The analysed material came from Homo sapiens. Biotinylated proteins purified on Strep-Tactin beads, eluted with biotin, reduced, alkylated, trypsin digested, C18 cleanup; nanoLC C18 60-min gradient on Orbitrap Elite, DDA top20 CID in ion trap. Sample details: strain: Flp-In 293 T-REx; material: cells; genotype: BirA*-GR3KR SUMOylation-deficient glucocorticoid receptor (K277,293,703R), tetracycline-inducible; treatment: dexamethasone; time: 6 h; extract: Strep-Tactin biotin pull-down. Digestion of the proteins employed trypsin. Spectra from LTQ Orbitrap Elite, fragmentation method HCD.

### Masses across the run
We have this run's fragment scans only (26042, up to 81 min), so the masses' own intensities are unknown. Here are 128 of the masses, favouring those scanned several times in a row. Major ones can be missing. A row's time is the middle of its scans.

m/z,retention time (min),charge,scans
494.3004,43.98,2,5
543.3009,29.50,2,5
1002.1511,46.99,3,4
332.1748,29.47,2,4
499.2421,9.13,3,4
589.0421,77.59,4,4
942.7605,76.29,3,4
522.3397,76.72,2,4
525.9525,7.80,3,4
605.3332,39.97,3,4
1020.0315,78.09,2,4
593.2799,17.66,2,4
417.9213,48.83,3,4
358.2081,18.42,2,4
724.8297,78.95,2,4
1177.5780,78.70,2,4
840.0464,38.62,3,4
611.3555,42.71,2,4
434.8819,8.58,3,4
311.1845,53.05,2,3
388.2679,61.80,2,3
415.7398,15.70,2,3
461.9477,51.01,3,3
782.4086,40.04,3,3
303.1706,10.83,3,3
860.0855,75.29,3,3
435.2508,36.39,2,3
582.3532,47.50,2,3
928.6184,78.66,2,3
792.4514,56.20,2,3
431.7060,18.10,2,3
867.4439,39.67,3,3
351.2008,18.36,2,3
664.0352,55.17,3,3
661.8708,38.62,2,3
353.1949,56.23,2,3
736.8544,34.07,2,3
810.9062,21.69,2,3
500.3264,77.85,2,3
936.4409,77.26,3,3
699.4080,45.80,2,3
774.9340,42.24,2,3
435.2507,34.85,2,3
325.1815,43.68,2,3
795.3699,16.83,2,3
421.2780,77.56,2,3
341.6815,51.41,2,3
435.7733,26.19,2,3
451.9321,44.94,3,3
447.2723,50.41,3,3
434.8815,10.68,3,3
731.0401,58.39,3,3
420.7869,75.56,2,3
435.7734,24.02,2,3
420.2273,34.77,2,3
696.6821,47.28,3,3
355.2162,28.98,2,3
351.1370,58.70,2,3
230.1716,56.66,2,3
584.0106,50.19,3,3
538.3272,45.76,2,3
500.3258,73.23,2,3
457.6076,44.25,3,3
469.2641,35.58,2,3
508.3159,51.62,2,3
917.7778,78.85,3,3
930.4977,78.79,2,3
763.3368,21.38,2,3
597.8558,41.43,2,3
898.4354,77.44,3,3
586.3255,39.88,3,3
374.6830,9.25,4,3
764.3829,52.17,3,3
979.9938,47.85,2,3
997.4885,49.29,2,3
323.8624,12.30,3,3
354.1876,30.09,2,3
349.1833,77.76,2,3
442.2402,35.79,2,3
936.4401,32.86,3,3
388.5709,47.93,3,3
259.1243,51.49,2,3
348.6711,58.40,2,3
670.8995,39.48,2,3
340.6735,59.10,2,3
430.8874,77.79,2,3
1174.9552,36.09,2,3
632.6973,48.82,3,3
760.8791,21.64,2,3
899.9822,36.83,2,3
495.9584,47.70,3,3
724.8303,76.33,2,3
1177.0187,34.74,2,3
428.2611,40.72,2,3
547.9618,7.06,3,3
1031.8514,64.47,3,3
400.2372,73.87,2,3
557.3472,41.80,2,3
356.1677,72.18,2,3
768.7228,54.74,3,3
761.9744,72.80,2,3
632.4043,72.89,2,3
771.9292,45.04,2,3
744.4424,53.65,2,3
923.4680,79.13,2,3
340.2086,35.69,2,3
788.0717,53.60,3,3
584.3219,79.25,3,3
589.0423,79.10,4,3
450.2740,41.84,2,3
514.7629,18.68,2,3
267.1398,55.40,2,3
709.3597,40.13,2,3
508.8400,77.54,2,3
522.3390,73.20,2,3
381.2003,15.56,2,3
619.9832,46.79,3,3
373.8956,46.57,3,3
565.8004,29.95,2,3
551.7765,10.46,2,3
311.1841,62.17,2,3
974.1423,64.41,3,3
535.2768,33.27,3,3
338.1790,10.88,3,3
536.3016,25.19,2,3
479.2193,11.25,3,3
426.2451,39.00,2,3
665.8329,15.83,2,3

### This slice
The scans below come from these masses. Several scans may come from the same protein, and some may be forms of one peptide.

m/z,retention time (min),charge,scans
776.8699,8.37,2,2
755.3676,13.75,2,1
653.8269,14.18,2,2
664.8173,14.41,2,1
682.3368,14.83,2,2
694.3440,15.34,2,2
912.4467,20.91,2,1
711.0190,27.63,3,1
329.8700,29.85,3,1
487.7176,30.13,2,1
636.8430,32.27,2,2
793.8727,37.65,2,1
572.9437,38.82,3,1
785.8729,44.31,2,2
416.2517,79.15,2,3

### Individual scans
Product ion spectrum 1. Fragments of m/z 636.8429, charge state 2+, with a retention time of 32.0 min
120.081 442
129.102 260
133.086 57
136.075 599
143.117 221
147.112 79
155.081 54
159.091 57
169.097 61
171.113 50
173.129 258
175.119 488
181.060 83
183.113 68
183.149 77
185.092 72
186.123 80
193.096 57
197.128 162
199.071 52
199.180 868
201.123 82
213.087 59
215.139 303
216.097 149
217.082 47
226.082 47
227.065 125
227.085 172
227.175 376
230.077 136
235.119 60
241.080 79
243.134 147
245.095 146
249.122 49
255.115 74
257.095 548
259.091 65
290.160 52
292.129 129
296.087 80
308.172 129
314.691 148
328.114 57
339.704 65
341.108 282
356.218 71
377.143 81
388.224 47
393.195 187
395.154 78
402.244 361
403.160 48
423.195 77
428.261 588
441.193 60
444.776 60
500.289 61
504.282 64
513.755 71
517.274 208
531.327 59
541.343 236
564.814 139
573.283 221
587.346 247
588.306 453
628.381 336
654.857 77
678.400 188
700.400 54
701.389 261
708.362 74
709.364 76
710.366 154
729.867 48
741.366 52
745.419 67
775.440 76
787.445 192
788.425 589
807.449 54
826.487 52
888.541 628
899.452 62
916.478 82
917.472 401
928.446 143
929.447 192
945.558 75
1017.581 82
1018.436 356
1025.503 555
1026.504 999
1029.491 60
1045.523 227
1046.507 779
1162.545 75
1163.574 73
Marked peaks: 175.12 = y1; 402.24 = y3; 517.27 = y4; 588.31 = y5; 701.39 = y6; 788.43 = y7; 917.47 = y8; 1046.51 = y9; 227.18 = b2; 356.22 = b3; 899.45 = y8-H2O; 1029.49 = y9-NH3; 199.18 = a2
ID: LLEESIAN[Deamidated]LNR
Assignment confidence: 90%
Next best: LLEESIANLN[Deamidated]R 5%
The fragments leave the site open.
Source protein: Glucocorticoid receptor (NR3C1, P04150)

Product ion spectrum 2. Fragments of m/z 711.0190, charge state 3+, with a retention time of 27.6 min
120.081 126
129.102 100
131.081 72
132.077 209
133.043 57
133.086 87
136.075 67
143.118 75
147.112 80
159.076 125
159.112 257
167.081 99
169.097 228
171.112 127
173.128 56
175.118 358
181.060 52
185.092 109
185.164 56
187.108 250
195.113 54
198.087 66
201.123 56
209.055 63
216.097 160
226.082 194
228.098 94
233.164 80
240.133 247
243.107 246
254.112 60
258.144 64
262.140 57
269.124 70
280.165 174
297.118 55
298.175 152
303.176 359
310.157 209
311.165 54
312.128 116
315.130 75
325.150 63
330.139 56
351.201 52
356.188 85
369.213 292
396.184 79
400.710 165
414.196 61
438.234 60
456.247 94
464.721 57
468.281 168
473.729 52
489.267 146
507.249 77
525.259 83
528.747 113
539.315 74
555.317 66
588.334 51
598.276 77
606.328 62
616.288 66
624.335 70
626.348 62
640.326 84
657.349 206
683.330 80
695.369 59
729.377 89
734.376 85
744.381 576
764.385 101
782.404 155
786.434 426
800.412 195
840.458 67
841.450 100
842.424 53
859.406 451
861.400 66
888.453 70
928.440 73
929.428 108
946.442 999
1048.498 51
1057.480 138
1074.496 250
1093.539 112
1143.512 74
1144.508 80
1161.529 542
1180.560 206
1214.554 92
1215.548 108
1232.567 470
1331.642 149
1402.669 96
Marked peaks: 175.12 = y1; 303.18 = y2; 657.35 = y3; 744.38 = y4; 859.41 = y5; 946.44 = y6; 1074.50 = y7; 1161.53 = y8; 1232.57 = y9; 1331.64 = y10; 1402.67 = y11; 187.11 = b2; 258.14 = b3; 616.29 = b7; 729.38 = b8; 800.41 = b9; 640.33 = y3-NH3; 464.72 = y6-H2O++; 1057.48 = y7-NH3; 528.75 = y7-H2O++; 1143.51 = y8-H2O; 1144.51 = y8-NH3; 1214.55 = y9-H2O; 1215.55 = y9-NH3; 169.10 = b2-H2O; 240.13 = b3-H2O; 414.20 = b5-H2O; 598.28 = b7-H2O; 782.40 = b9-H2O; 159.11 = a2; 131.08 = internal SA-CO; 143.12 = internal AV-CO; 159.08 = internal SA; 167.08 = internal SP-H2O; 171.11 = internal AV; 173.13 = internal SL-CO; 185.09 = internal SP; 198.09 = internal SQ-H2O; 201.12 = internal SL; 216.10 = internal SQ; 280.17 = internal PSL-H2O; 298.18 = internal PSL; 369.21 = internal PSLA; 468.28 = internal PSLAV; 539.32 = internal PSLAVA
ID: VSASSPSLAVASQSDSK[Biotin]QR
Assignment confidence: 90%
Source protein: Glucocorticoid receptor (NR3C1, P04150)

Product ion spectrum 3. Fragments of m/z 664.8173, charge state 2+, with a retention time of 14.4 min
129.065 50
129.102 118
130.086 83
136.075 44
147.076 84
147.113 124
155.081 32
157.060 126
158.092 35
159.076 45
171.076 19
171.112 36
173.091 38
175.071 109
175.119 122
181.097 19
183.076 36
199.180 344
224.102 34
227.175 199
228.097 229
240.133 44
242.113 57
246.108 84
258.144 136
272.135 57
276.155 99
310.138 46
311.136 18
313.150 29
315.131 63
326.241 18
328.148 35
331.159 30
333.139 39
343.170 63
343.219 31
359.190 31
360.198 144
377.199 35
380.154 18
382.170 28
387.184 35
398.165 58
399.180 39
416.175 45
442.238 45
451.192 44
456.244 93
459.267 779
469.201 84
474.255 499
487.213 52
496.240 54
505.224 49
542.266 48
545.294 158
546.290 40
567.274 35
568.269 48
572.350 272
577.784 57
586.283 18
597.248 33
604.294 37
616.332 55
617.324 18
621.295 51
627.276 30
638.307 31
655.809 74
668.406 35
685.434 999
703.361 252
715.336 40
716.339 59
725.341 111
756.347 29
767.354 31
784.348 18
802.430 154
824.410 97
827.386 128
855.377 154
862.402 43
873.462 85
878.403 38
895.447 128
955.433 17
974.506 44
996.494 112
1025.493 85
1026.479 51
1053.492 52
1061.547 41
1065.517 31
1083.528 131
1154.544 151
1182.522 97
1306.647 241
Marked peaks: none
ID: unidentified

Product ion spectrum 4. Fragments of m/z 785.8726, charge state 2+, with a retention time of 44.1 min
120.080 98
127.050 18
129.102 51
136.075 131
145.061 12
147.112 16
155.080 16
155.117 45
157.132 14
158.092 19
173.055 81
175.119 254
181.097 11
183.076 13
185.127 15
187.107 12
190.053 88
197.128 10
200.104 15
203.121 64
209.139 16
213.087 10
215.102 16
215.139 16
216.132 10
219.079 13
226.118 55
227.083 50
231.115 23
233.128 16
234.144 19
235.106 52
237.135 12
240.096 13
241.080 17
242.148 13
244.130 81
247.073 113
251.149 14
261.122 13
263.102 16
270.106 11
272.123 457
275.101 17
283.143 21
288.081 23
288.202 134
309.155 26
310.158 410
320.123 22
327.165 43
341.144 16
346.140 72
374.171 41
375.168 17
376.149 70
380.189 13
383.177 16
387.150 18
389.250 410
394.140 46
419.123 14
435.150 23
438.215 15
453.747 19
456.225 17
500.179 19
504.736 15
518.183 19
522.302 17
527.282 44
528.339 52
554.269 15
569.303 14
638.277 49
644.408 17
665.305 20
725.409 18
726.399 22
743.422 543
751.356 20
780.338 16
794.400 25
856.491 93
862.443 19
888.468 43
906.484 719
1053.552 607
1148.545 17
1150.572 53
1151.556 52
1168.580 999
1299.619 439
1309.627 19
Marked peaks: 175.12 = y1; 288.20 = y2; 389.25 = y3; 743.42 = y4; 906.48 = y5; 453.75 = y5++; 1053.55 = y6; 527.28 = y6++; 1168.58 = y7; 1299.62 = y8; 173.06 = b2; 272.12 = b3; 158.09 = y1-NH3; 725.41 = y4-H2O; 726.40 = y4-NH3; 888.47 = y5-H2O; 1150.57 = y7-H2O; 1151.56 = y7-NH3; 500.18 = b5-H2O; 145.06 = a2; 244.13 = a3; 187.11 = internal DV-CO; 197.13 = internal TL-H2O; 203.12 = internal VM-CO; 215.10 = internal DV; 215.14 = internal TL; 219.08 = internal MD-CO; 231.12 = internal VM; 235.11 = internal DF-CO; 247.07 = internal MD; 263.10 = internal DF; 346.14 = internal DVM; 394.14 = internal MDF; 438.22 = internal K[Biotin]T-H2O; 456.23 = internal K[Biotin]T; 780.34 = internal DFYK[Biotin]; 120.08 = Imm-F; 136.08 = Imm-Y
ID: GDVMDFYK[Biotin]TLR
Assignment confidence: 90%
Source protein: Glucocorticoid receptor (NR3C1, P04150)

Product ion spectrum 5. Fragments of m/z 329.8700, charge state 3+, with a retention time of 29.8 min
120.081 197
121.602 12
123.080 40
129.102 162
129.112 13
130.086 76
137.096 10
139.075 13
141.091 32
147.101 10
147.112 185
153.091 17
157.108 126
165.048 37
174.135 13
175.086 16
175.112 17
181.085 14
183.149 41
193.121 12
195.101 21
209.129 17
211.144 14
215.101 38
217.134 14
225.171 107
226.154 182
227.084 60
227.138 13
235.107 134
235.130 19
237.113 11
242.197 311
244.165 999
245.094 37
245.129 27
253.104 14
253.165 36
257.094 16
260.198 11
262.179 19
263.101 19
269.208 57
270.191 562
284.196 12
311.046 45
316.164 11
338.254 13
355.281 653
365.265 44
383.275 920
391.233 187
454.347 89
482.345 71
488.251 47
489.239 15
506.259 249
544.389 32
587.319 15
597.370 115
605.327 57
Marked peaks: 147.11 = y1; 244.17 = y2; 391.23 = y3; 506.26 = y4; 605.33 = y5; 270.19 = b2; 383.28 = b3; 482.35 = b4; 597.37 = b5; 129.10 = y1-H2O; 130.09 = y1-NH3; 226.15 = y2-H2O; 227.14 = y2-NH3; 488.25 = y4-H2O; 587.32 = y5-H2O; 253.17 = b2-NH3; 365.27 = b3-H2O; 129.11 = a1; 242.20 = a2; 355.28 = a3; 454.35 = a4; 215.10 = internal VD; 217.13 = internal FP-CO; 235.11 = internal DF-CO; 245.13 = internal FP; 263.10 = internal DF; 120.08 = Imm-F
ID: RLLVDFPK
Assignment confidence: 99%
Source protein: Glucocorticoid receptor (NR3C1, P04150)

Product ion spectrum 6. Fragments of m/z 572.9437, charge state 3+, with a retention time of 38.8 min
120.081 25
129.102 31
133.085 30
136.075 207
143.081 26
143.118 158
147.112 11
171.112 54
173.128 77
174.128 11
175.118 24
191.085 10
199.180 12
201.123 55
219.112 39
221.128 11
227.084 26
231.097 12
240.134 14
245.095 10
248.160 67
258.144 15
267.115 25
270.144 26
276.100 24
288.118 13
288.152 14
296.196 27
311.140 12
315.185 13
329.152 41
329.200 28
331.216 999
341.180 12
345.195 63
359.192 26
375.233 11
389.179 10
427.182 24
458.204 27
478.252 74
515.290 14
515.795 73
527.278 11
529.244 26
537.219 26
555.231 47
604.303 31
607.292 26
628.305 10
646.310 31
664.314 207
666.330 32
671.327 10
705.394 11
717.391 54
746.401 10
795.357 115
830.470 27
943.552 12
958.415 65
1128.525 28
Marked peaks: 147.11 = y1; 248.16 = y2; 478.25 = y4; 607.29 = y5; 664.31 = y6; 795.36 = y7; 958.42 = y8; 1128.53 = y10; 171.11 = b2; 258.14 = b3; 129.10 = y1-H2O; 359.19 = y3-H2O; 389.18 = y7-H2O++; 240.13 = b3-H2O; 628.31 = b7-H2O; 143.12 = a2; 270.14 = internal SLS-H2O; 276.10 = internal SMG; 288.12 = internal GET; 288.15 = internal SLS; 136.08 = Imm-Y
ID: AVSLSMGLYMGETETK
Assignment confidence: 99%
Source protein: Glucocorticoid receptor (NR3C1, P04150)
Further peaks fit a co-eluting peptide: LSLLLNDISR (2+, m/z 572.34): 175.12 = y1; 201.12 = b2; 375.23 = y3; 604.30 = y5; 717.39 = y6; 830.47 = y7; 943.55 = y8

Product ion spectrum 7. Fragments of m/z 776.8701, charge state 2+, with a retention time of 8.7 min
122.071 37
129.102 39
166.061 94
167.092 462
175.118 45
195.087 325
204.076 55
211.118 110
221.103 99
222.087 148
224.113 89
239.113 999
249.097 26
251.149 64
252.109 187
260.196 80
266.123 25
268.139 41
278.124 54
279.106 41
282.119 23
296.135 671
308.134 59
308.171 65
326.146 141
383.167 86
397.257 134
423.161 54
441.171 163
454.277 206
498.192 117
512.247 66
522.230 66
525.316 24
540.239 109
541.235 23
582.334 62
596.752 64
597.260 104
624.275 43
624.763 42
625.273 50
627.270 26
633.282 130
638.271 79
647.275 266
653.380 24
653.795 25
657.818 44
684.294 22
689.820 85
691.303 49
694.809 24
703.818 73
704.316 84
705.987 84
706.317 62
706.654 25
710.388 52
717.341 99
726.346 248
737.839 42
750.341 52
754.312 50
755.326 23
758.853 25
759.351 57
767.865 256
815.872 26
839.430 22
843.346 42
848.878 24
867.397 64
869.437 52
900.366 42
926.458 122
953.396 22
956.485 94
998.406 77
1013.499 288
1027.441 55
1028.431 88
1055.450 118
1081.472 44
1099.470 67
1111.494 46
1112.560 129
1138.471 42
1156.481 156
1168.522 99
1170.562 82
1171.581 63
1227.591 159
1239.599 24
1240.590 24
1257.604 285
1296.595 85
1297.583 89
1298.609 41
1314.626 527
Marked peaks: 260.20 = y2; 454.28 = y3; 582.33 = y4; 710.39 = y5; 839.43 = y6; 926.46 = y7; 1013.50 = y8; 1112.56 = y9; 1227.59 = y10; 1314.63 = y11; 657.82 = y11++; 726.35 = y12++; 239.11 = b2; 326.15 = b3; 441.17 = b4; 540.24 = b5; 627.27 = b6; 843.35 = b8; 1099.47 = b10; 647.28 = b11++; 703.82 = b12++; 129.10 = y1-H2O; 1297.58 = y11-NH3; 717.34 = y12-H2O++; 221.10 = b2-H2O; 308.13 = b3-H2O; 423.16 = b4-H2O; 522.23 = b5-H2O; 953.40 = b9-H2O; 541.24 = b10-H2O++; 638.27 = b11-H2O++; 694.81 = b12-H2O++; 211.12 = a2; 512.25 = a5; 767.87 = precursor-H2O++; 308.17 = internal H[Carbamidomethyl]L; 704.32 = b12++ isotope
ID: THSDVSSEQQH[Carbamidomethyl]LK
Assignment confidence: 65%
Next best: THSDVSSE[Carbamidomethyl]QQHLK 5%; another sequence or form 30%
The fragments leave the site open.
Source protein: Glucocorticoid receptor (NR3C1, P04150), if the peptide is right

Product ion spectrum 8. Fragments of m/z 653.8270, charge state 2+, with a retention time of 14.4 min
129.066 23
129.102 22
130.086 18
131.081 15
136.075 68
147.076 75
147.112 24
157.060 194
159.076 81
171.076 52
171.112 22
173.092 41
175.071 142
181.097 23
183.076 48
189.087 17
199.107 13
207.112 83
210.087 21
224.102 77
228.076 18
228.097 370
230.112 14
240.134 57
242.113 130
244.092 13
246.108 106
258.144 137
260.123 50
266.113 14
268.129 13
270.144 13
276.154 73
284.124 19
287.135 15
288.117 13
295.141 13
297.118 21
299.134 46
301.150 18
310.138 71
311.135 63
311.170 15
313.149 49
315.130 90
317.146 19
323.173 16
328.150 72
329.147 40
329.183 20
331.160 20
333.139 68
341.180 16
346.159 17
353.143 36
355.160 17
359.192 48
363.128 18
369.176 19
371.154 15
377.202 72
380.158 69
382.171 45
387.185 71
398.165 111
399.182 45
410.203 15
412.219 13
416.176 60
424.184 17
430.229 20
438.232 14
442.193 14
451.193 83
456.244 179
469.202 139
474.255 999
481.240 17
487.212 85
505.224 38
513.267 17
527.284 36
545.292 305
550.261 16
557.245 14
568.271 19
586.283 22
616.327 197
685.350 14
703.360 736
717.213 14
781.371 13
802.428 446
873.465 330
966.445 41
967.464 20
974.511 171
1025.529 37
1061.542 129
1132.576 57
Marked peaks: 147.11 = y1; 276.15 = y2; 377.20 = y3; 474.26 = y4; 545.29 = y5; 616.33 = y6; 703.36 = y7; 802.43 = y8; 873.47 = y9; 974.51 = y10; 1061.54 = y11; 1132.58 = y12; 175.07 = b2; 246.11 = b3; 333.14 = b4; 505.22 = b6; 129.10 = y1-H2O; 130.09 = y1-NH3; 258.14 = y2-H2O; 359.19 = y3-H2O; 456.24 = y4-H2O; 527.28 = y5-H2O; 685.35 = y7-H2O; 157.06 = b2-H2O; 228.10 = b3-H2O; 315.13 = b4-H2O; 416.18 = b5-H2O; 487.21 = b6-H2O; 586.28 = b7-H2O; 147.08 = a2; 131.08 = internal SA-CO; 159.08 = internal SA; 171.08 = internal ST-H2O; 171.11 = internal AV; 173.09 = internal TA; 181.10 = internal PT-H2O; 189.09 = internal ST; 199.11 = internal PT; 230.11 = internal SAA; 240.13 = internal AAP; 242.11 = internal AST-H2O; 260.12 = internal AST; 270.14 = internal APT; 310.14 = internal PTE-H2O; 328.15 = internal PTE; 329.18 = internal AVSA; 331.16 = internal ASTA; 341.18 = internal AAPT
ID: SSASTAVSAAPTEK
Assignment confidence: 99%
Source protein: Glucocorticoid receptor (NR3C1, P04150)

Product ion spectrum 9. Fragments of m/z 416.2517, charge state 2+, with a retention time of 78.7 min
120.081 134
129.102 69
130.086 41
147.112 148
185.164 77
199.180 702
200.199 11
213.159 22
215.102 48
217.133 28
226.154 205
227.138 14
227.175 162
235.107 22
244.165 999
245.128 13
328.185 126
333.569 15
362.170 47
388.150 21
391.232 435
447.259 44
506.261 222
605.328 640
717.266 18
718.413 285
Against scan 5, the neutral mass is about 156.10 Da lighter. Recurring here: that scan's y1, y2, y3, y4 and y5. Shifted by that mass: that scan's b3 to 227.18 (b2 here).
Marked peaks: 147.11 = y1; 244.17 = y2; 391.23 = y3; 506.26 = y4; 605.33 = y5; 718.41 = y6; 227.18 = b2; 129.10 = y1-H2O; 130.09 = y1-NH3; 226.15 = y2-H2O; 227.14 = y2-NH3; 199.18 = a2; 185.16 = internal LV-CO; 213.16 = internal LV; 215.10 = internal VD; 217.13 = internal FP-CO; 245.13 = internal FP; 328.19 = internal LVD; 362.17 = internal VDF; 120.08 = Imm-F
ID: LLVDFPK
Assignment confidence: 99%
Source protein: Glucocorticoid receptor (NR3C1, P04150)

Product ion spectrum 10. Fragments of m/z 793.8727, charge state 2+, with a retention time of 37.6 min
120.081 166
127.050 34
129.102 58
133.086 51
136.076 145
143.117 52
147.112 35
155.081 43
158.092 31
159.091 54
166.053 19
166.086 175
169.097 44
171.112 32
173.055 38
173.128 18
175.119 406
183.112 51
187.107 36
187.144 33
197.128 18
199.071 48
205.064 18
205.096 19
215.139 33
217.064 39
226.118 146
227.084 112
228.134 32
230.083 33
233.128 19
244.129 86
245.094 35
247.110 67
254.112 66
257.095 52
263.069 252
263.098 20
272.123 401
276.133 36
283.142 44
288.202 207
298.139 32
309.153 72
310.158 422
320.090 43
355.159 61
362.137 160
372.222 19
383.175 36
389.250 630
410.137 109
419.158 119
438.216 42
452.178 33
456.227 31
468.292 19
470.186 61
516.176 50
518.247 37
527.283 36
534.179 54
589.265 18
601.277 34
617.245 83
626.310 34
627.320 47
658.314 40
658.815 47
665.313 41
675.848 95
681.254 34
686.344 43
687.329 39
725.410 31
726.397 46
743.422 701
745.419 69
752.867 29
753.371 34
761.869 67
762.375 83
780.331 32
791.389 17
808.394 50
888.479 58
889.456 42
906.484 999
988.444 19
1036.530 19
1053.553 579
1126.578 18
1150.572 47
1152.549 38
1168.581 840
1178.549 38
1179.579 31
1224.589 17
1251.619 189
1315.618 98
Relative to scan 4, this peptide measures about 16.00 Da heavier. Shared peaks include scan 4's y1, y2, y3, y4, y5, y6, y6++ and y7. Moved by the same mass: scan 4's y8 to 1315.62.
Marked peaks: 175.12 = y1; 288.20 = y2; 389.25 = y3; 743.42 = y4; 906.48 = y5; 1053.55 = y6; 527.28 = y6++; 1168.58 = y7; 1315.62 = y8; 658.31 = y8++; 173.06 = b2; 272.12 = b3; 419.16 = b4; 681.25 = b6; 158.09 = y1-NH3; 372.22 = y3-NH3; 725.41 = y4-H2O; 726.40 = y4-NH3; 888.48 = y5-H2O; 889.46 = y5-NH3; 1036.53 = y6-NH3; 1150.57 = y7-H2O; 1251.62 = y8-CH4SO; 626.31 = y8-CH4SO++; 254.11 = b3-H2O; 355.16 = b4-CH4SO; 470.19 = b5-CH4SO; 516.18 = b5-H2O; 244.13 = a3; 761.87 = precursor-CH4SO++; 187.14 = internal TL-CO; 197.13 = internal TL-H2O; 215.14 = internal TL; 247.11 = internal VM[Oxidation]; 263.07 = internal M[Oxidation]D; 362.14 = internal DVM[Oxidation]; 410.14 = internal M[Oxidation]DF; 438.22 = internal K[Biotin]T-H2O; 456.23 = internal K[Biotin]T; 665.31 = internal FYK[Biotin]; 120.08 = Imm-F; 136.08 = Imm-Y; 658.82 = y8++ isotope; 762.38 = precursor-CH4SO++ isotope
ID: GDVM[Oxidation]DFYK[Biotin]TLR
Assignment confidence: 90%
Source protein: Glucocorticoid receptor (NR3C1, P04150)

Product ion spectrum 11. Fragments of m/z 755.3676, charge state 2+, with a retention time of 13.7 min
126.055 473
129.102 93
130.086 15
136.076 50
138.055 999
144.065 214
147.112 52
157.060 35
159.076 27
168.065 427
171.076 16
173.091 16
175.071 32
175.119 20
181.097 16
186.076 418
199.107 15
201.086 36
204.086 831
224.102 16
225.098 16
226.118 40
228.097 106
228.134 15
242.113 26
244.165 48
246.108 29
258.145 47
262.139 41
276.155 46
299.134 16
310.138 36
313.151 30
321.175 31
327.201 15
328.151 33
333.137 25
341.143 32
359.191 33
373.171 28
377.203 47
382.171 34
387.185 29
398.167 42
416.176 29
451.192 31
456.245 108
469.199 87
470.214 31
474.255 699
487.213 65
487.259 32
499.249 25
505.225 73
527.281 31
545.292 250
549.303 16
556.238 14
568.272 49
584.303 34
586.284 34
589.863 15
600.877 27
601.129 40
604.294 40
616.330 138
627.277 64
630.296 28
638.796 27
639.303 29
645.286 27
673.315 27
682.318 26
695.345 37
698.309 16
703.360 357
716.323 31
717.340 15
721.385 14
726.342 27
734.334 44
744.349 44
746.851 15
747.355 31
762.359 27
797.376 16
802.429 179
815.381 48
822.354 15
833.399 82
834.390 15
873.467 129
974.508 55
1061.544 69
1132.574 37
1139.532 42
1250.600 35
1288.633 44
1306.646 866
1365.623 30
Marked peaks: 147.11 = y1; 276.16 = y2; 377.20 = y3; 474.26 = y4; 545.29 = y5; 616.33 = y6; 703.36 = y7; 802.43 = y8; 873.47 = y9; 974.51 = y10; 1061.54 = y11; 1132.57 = y12; 175.07 = b2; 246.11 = b3; 333.14 = b4; 505.23 = b6; 604.29 = b7; 762.36 = b9; 833.40 = b10; 129.10 = y1-H2O; 130.09 = y1-NH3; 258.15 = y2-H2O; 359.19 = y3-H2O; 456.25 = y4-H2O; 527.28 = y5-H2O; 157.06 = b2-H2O; 228.10 = b3-H2O; 416.18 = b5-H2O; 487.21 = b6-H2O; 586.28 = b7-H2O; 673.32 = b8-H2O; 744.35 = b9-H2O; 815.38 = b10-H2O; 138.06 = ox HexNAc fragment; 144.07 = ox HexNAc fragment; 168.07 = ox HexNAc-2H2O; 186.08 = ox HexNAc-H2O; 204.09 = ox HexNAc; 1306.65 = Y0; 159.08 = internal SA; 173.09 = internal TA; 181.10 = internal PT-H2O; 199.11 = internal PT; 310.14 = internal PTE-H2O; 328.15 = internal PTE
ID: SSASTAVSAAPTEK and O-linked sugar of composition HexNAc1 (+203.079 Da), position not fixed by the fragments
Assignment confidence: 90%
Source protein: Glucocorticoid receptor (NR3C1, P04150)

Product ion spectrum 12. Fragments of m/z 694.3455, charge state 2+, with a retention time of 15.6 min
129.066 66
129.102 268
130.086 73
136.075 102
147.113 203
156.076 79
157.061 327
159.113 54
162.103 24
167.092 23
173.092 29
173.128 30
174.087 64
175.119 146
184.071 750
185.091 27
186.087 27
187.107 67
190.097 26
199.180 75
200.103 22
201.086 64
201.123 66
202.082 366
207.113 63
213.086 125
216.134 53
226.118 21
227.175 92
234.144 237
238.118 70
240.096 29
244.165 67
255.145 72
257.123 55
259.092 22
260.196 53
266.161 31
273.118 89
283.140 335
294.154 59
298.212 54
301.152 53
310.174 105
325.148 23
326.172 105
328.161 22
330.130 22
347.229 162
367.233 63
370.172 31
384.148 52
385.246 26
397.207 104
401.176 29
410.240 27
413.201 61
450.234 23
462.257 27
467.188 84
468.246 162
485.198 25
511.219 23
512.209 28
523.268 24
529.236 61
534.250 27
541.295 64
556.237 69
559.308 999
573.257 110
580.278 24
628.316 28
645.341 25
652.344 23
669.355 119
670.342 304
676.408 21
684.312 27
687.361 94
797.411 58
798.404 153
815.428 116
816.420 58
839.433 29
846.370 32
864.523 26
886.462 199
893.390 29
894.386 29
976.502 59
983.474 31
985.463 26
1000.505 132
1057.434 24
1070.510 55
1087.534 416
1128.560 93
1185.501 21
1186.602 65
Marked peaks: 147.11 = y1; 234.14 = y2; 347.23 = y3; 462.26 = y4; 559.31 = y5; 687.36 = y6; 815.43 = y7; 886.46 = y8; 1000.51 = y9; 1087.53 = y10; 1186.60 = y11; 202.08 = b2; 301.15 = b3; 573.26 = b6; 129.10 = y1-H2O; 130.09 = y1-NH3; 216.13 = y2-H2O; 541.30 = y5-H2O; 669.36 = y6-H2O; 670.34 = y6-NH3; 797.41 = y7-H2O; 798.40 = y7-NH3; 983.47 = y9-NH3; 1070.51 = y10-NH3; 628.32 = y12-H2O++; 184.07 = b2-H2O; 283.14 = b3-H2O; 370.17 = b4-H2O; 485.20 = b5-NH3; 556.24 = b6-NH3; 174.09 = a2; 159.11 = internal SV-CO; 173.13 = internal LS-CO; 185.09 = internal PD-CO; 186.09 = internal NA; 187.11 = internal SV; 200.10 = internal AQ; 201.12 = internal LS; 213.09 = internal PD; 226.12 = internal QP; 257.12 = internal QQ; 273.12 = internal SNA; 326.17 = internal PDL; 328.16 = internal AQQ; 401.18 = internal SNAQ; 413.20 = internal PDLS
ID: [Carbamidomethyl]-GSVSNAQQPDLSK
Assignment confidence: 70%
Next best: another sequence or form 30%
Source protein: Glucocorticoid receptor (NR3C1, P04150), if the peptide is right

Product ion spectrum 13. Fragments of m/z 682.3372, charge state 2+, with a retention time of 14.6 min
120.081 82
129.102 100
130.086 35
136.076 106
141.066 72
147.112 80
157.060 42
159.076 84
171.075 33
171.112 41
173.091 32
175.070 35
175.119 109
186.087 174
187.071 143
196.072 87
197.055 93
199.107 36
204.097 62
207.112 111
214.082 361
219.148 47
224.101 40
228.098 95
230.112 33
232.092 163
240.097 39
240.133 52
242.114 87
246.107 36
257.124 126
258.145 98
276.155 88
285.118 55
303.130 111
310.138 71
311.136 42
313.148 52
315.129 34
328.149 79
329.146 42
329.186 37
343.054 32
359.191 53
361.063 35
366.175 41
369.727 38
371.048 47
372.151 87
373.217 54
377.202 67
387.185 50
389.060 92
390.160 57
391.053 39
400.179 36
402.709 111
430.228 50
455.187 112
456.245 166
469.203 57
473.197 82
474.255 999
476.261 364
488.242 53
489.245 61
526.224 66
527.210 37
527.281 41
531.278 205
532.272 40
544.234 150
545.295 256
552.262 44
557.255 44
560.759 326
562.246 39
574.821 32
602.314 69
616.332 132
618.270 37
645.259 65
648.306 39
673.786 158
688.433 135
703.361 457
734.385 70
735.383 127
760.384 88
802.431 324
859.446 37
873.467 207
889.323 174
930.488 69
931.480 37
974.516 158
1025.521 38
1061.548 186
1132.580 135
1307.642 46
Relative to scan 8, the neutral mass is about 57.02 Da heavier. Recurring here: that scan's y5, y6, y7, y8, y9, y10, y11 and y12. Moved by the same mass: scan 8's b2 to 232.09, b3 to 303.13, b4 to 390.16, b6 to 562.25.
Marked peaks: 147.11 = y1; 276.16 = y2; 377.20 = y3; 474.26 = y4; 545.30 = y5; 616.33 = y6; 703.36 = y7; 802.43 = y8; 873.47 = y9; 974.52 = y10; 1061.55 = y11; 531.28 = y11++; 1132.58 = y12; 232.09 = b2; 303.13 = b3; 390.16 = b4; 562.25 = b6; 129.10 = y1-H2O; 130.09 = y1-NH3; 258.15 = y2-H2O; 359.19 = y3-H2O; 456.25 = y4-H2O; 527.28 = y5-H2O; 214.08 = b2-H2O; 285.12 = b3-H2O; 372.15 = b4-H2O; 473.20 = b5-H2O; 544.23 = b6-H2O; 204.10 = a2; 141.07 = internal SA-H2O; 159.08 = internal SA; 171.11 = internal AV; 173.09 = internal TA; 199.11 = internal PT; 228.10 = internal SAS-H2O; 230.11 = internal SAA; 240.13 = internal AAP; 246.11 = internal SAS; 310.14 = internal PTE-H2O; 328.15 = internal PTE
ID: [Carbamidomethyl]-SSASTAVSAAPTEK
Assignment confidence: 70%
Next best: another sequence or form 30%
Source protein: Glucocorticoid receptor (NR3C1, P04150), if the peptide is right

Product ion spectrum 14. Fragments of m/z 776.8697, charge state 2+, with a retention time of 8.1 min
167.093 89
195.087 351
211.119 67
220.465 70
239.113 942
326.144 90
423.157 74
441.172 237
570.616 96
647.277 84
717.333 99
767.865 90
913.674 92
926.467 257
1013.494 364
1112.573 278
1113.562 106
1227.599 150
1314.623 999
Marked peaks: 926.47 = y7; 1013.49 = y8; 1112.57 = y9; 1227.60 = y10; 1314.62 = y11; 239.11 = b2; 326.14 = b3; 441.17 = b4; 647.28 = b11++; 717.33 = y12-H2O++; 423.16 = b4-H2O; 211.12 = a2; 767.87 = precursor-H2O++
ID: THSDVSSEQQH[Carbamidomethyl]LK
Assignment confidence: 65%
Next best: THSDVSSE[Carbamidomethyl]QQHLK 5%; another sequence or form 30%
The fragments leave the site open.
Source protein: Glucocorticoid receptor (NR3C1, P04150), if the peptide is right

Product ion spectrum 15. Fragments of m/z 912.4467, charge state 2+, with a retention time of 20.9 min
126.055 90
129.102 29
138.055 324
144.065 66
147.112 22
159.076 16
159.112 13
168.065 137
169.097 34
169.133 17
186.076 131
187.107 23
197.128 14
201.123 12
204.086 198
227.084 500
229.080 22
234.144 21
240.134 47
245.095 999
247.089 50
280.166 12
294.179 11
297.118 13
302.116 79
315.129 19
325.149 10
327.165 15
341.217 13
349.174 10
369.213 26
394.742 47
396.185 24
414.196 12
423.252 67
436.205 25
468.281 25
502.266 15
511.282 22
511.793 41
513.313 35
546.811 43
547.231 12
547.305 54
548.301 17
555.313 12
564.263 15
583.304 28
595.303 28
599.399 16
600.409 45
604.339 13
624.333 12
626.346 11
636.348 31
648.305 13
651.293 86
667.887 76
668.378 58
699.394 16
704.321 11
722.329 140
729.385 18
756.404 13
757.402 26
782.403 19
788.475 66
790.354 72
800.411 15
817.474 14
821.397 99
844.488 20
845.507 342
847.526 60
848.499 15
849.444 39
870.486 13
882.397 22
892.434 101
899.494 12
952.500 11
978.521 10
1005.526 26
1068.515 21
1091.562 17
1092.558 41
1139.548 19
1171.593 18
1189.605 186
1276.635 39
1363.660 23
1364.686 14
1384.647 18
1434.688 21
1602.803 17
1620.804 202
Marked peaks: 147.11 = y1; 234.14 = y2; 349.17 = y3; 436.21 = y4; 564.26 = y5; 651.29 = y6; 722.33 = y7; 821.40 = y8; 892.43 = y9; 1005.53 = y10; 1092.56 = y11; 1189.61 = y12; 595.30 = y12++; 1276.64 = y13; 1363.66 = y14; 1434.69 = y15; 187.11 = b2; 729.39 = b8; 800.41 = b9; 899.49 = b10; 129.10 = y1-H2O; 547.23 = y5-NH3; 704.32 = y7-H2O; 1171.59 = y12-H2O; 169.10 = b2-H2O; 240.13 = b3-H2O; 327.17 = b4-H2O; 414.20 = b5-H2O; 782.40 = b9-H2O; 952.50 = b11-H2O; 159.11 = a2; 138.06 = ox HexNAc fragment; 144.07 = ox HexNAc fragment; 168.07 = ox HexNAc-2H2O; 186.08 = ox HexNAc-H2O; 204.09 = ox HexNAc; 1620.80 = Y0; 369.21 = internal PSLA; 468.28 = internal PSLAV
ID: VSASSPSLAVASQSDSK and O-linked sugar of composition HexNAc1 (+203.079 Da), position not fixed by the fragments
Assignment confidence: 90%
Source protein: Glucocorticoid receptor (NR3C1, P04150)

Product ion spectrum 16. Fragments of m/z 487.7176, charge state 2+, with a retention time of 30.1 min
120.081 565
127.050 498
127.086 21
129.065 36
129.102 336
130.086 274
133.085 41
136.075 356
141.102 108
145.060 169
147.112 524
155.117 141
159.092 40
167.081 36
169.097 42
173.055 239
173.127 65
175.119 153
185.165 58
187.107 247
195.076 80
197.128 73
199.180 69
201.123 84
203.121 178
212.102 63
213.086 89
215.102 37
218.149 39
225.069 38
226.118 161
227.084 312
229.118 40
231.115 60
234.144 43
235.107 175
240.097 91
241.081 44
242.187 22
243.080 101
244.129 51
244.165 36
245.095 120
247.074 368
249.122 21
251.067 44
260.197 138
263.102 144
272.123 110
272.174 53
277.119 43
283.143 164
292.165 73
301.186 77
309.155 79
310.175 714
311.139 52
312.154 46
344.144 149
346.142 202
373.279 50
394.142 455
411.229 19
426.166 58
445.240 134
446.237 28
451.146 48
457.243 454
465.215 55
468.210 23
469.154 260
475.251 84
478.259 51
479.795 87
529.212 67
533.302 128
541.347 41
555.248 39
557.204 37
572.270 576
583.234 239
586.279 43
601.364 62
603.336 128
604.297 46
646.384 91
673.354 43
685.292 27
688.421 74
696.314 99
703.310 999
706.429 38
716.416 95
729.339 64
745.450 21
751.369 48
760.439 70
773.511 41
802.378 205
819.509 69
Against scan 4, the neutral mass is about 596.31 Da lighter. Recurring here: that scan's b2 and b3. Shifted by that mass: scan 4's y4 to 147.11 (y1 here), y5 to 310.18 (y2 here), y6 to 457.24 (y3 here), y7 to 572.27 (y4 here), y8 to 703.31 (y5 here).
Marked peaks: 147.11 = y1; 310.18 = y2; 457.24 = y3; 572.27 = y4; 703.31 = y5; 802.38 = y6; 173.06 = b2; 272.12 = b3; 129.10 = y1-H2O; 130.09 = y1-NH3; 292.17 = y2-H2O; 555.25 = y4-NH3; 145.06 = a2; 244.13 = a3; 346.14 = internal DVM; 394.14 = internal MDF; 426.17 = internal DFY; 557.20 = internal MDFY; 120.08 = Imm-F; 136.08 = Imm-Y
ID: GDVMDFYK
Assignment confidence: 99%
Source protein: Glucocorticoid receptor (NR3C1, P04150)

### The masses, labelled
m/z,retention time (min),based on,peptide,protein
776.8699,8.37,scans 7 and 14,THSDVSSEQQH[Carbamidomethyl]LK (uncertain),"NR3C1, if the peptide is right"
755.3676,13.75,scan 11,"SSASTAVSAAPTEK, carrying O-linked sugar of composition HexNAc1 (+203.079 Da) at an undetermined site",NR3C1
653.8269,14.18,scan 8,SSASTAVSAAPTEK,NR3C1
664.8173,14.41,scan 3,unlabelled,-
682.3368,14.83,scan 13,[Carbamidomethyl]-SSASTAVSAAPTEK (uncertain),"NR3C1, if the peptide is right"
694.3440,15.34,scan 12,[Carbamidomethyl]-GSVSNAQQPDLSK (uncertain),"NR3C1, if the peptide is right"
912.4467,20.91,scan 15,"VSASSPSLAVASQSDSK plus O-linked sugar of composition HexNAc1 (+203.079 Da), site not determined",NR3C1
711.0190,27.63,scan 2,VSASSPSLAVASQSDSK[Biotin]QR,NR3C1
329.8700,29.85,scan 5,RLLVDFPK,NR3C1
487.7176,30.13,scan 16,GDVMDFYK,NR3C1
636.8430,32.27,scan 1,LLEESIAN[Deamidated]LNR (site uncertain),NR3C1
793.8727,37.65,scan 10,GDVM[Oxidation]DFYK[Biotin]TLR,NR3C1
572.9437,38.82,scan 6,AVSLSMGLYMGETETK,NR3C1
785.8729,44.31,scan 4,GDVMDFYK[Biotin]TLR,NR3C1
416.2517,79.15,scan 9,LLVDFPK,NR3C1

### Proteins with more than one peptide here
- Scans 1, 2, 4, 5, 6, 8, 9, 10, 11, 15 and 16: 9 peptides of Glucocorticoid receptor (NR3C1, P04150). These scans cover residues 24-34, 41-67, 81-96, 121-131 and 141-154 of its 777 residues. Scans 7, 12, 13 and 14 may belong here too.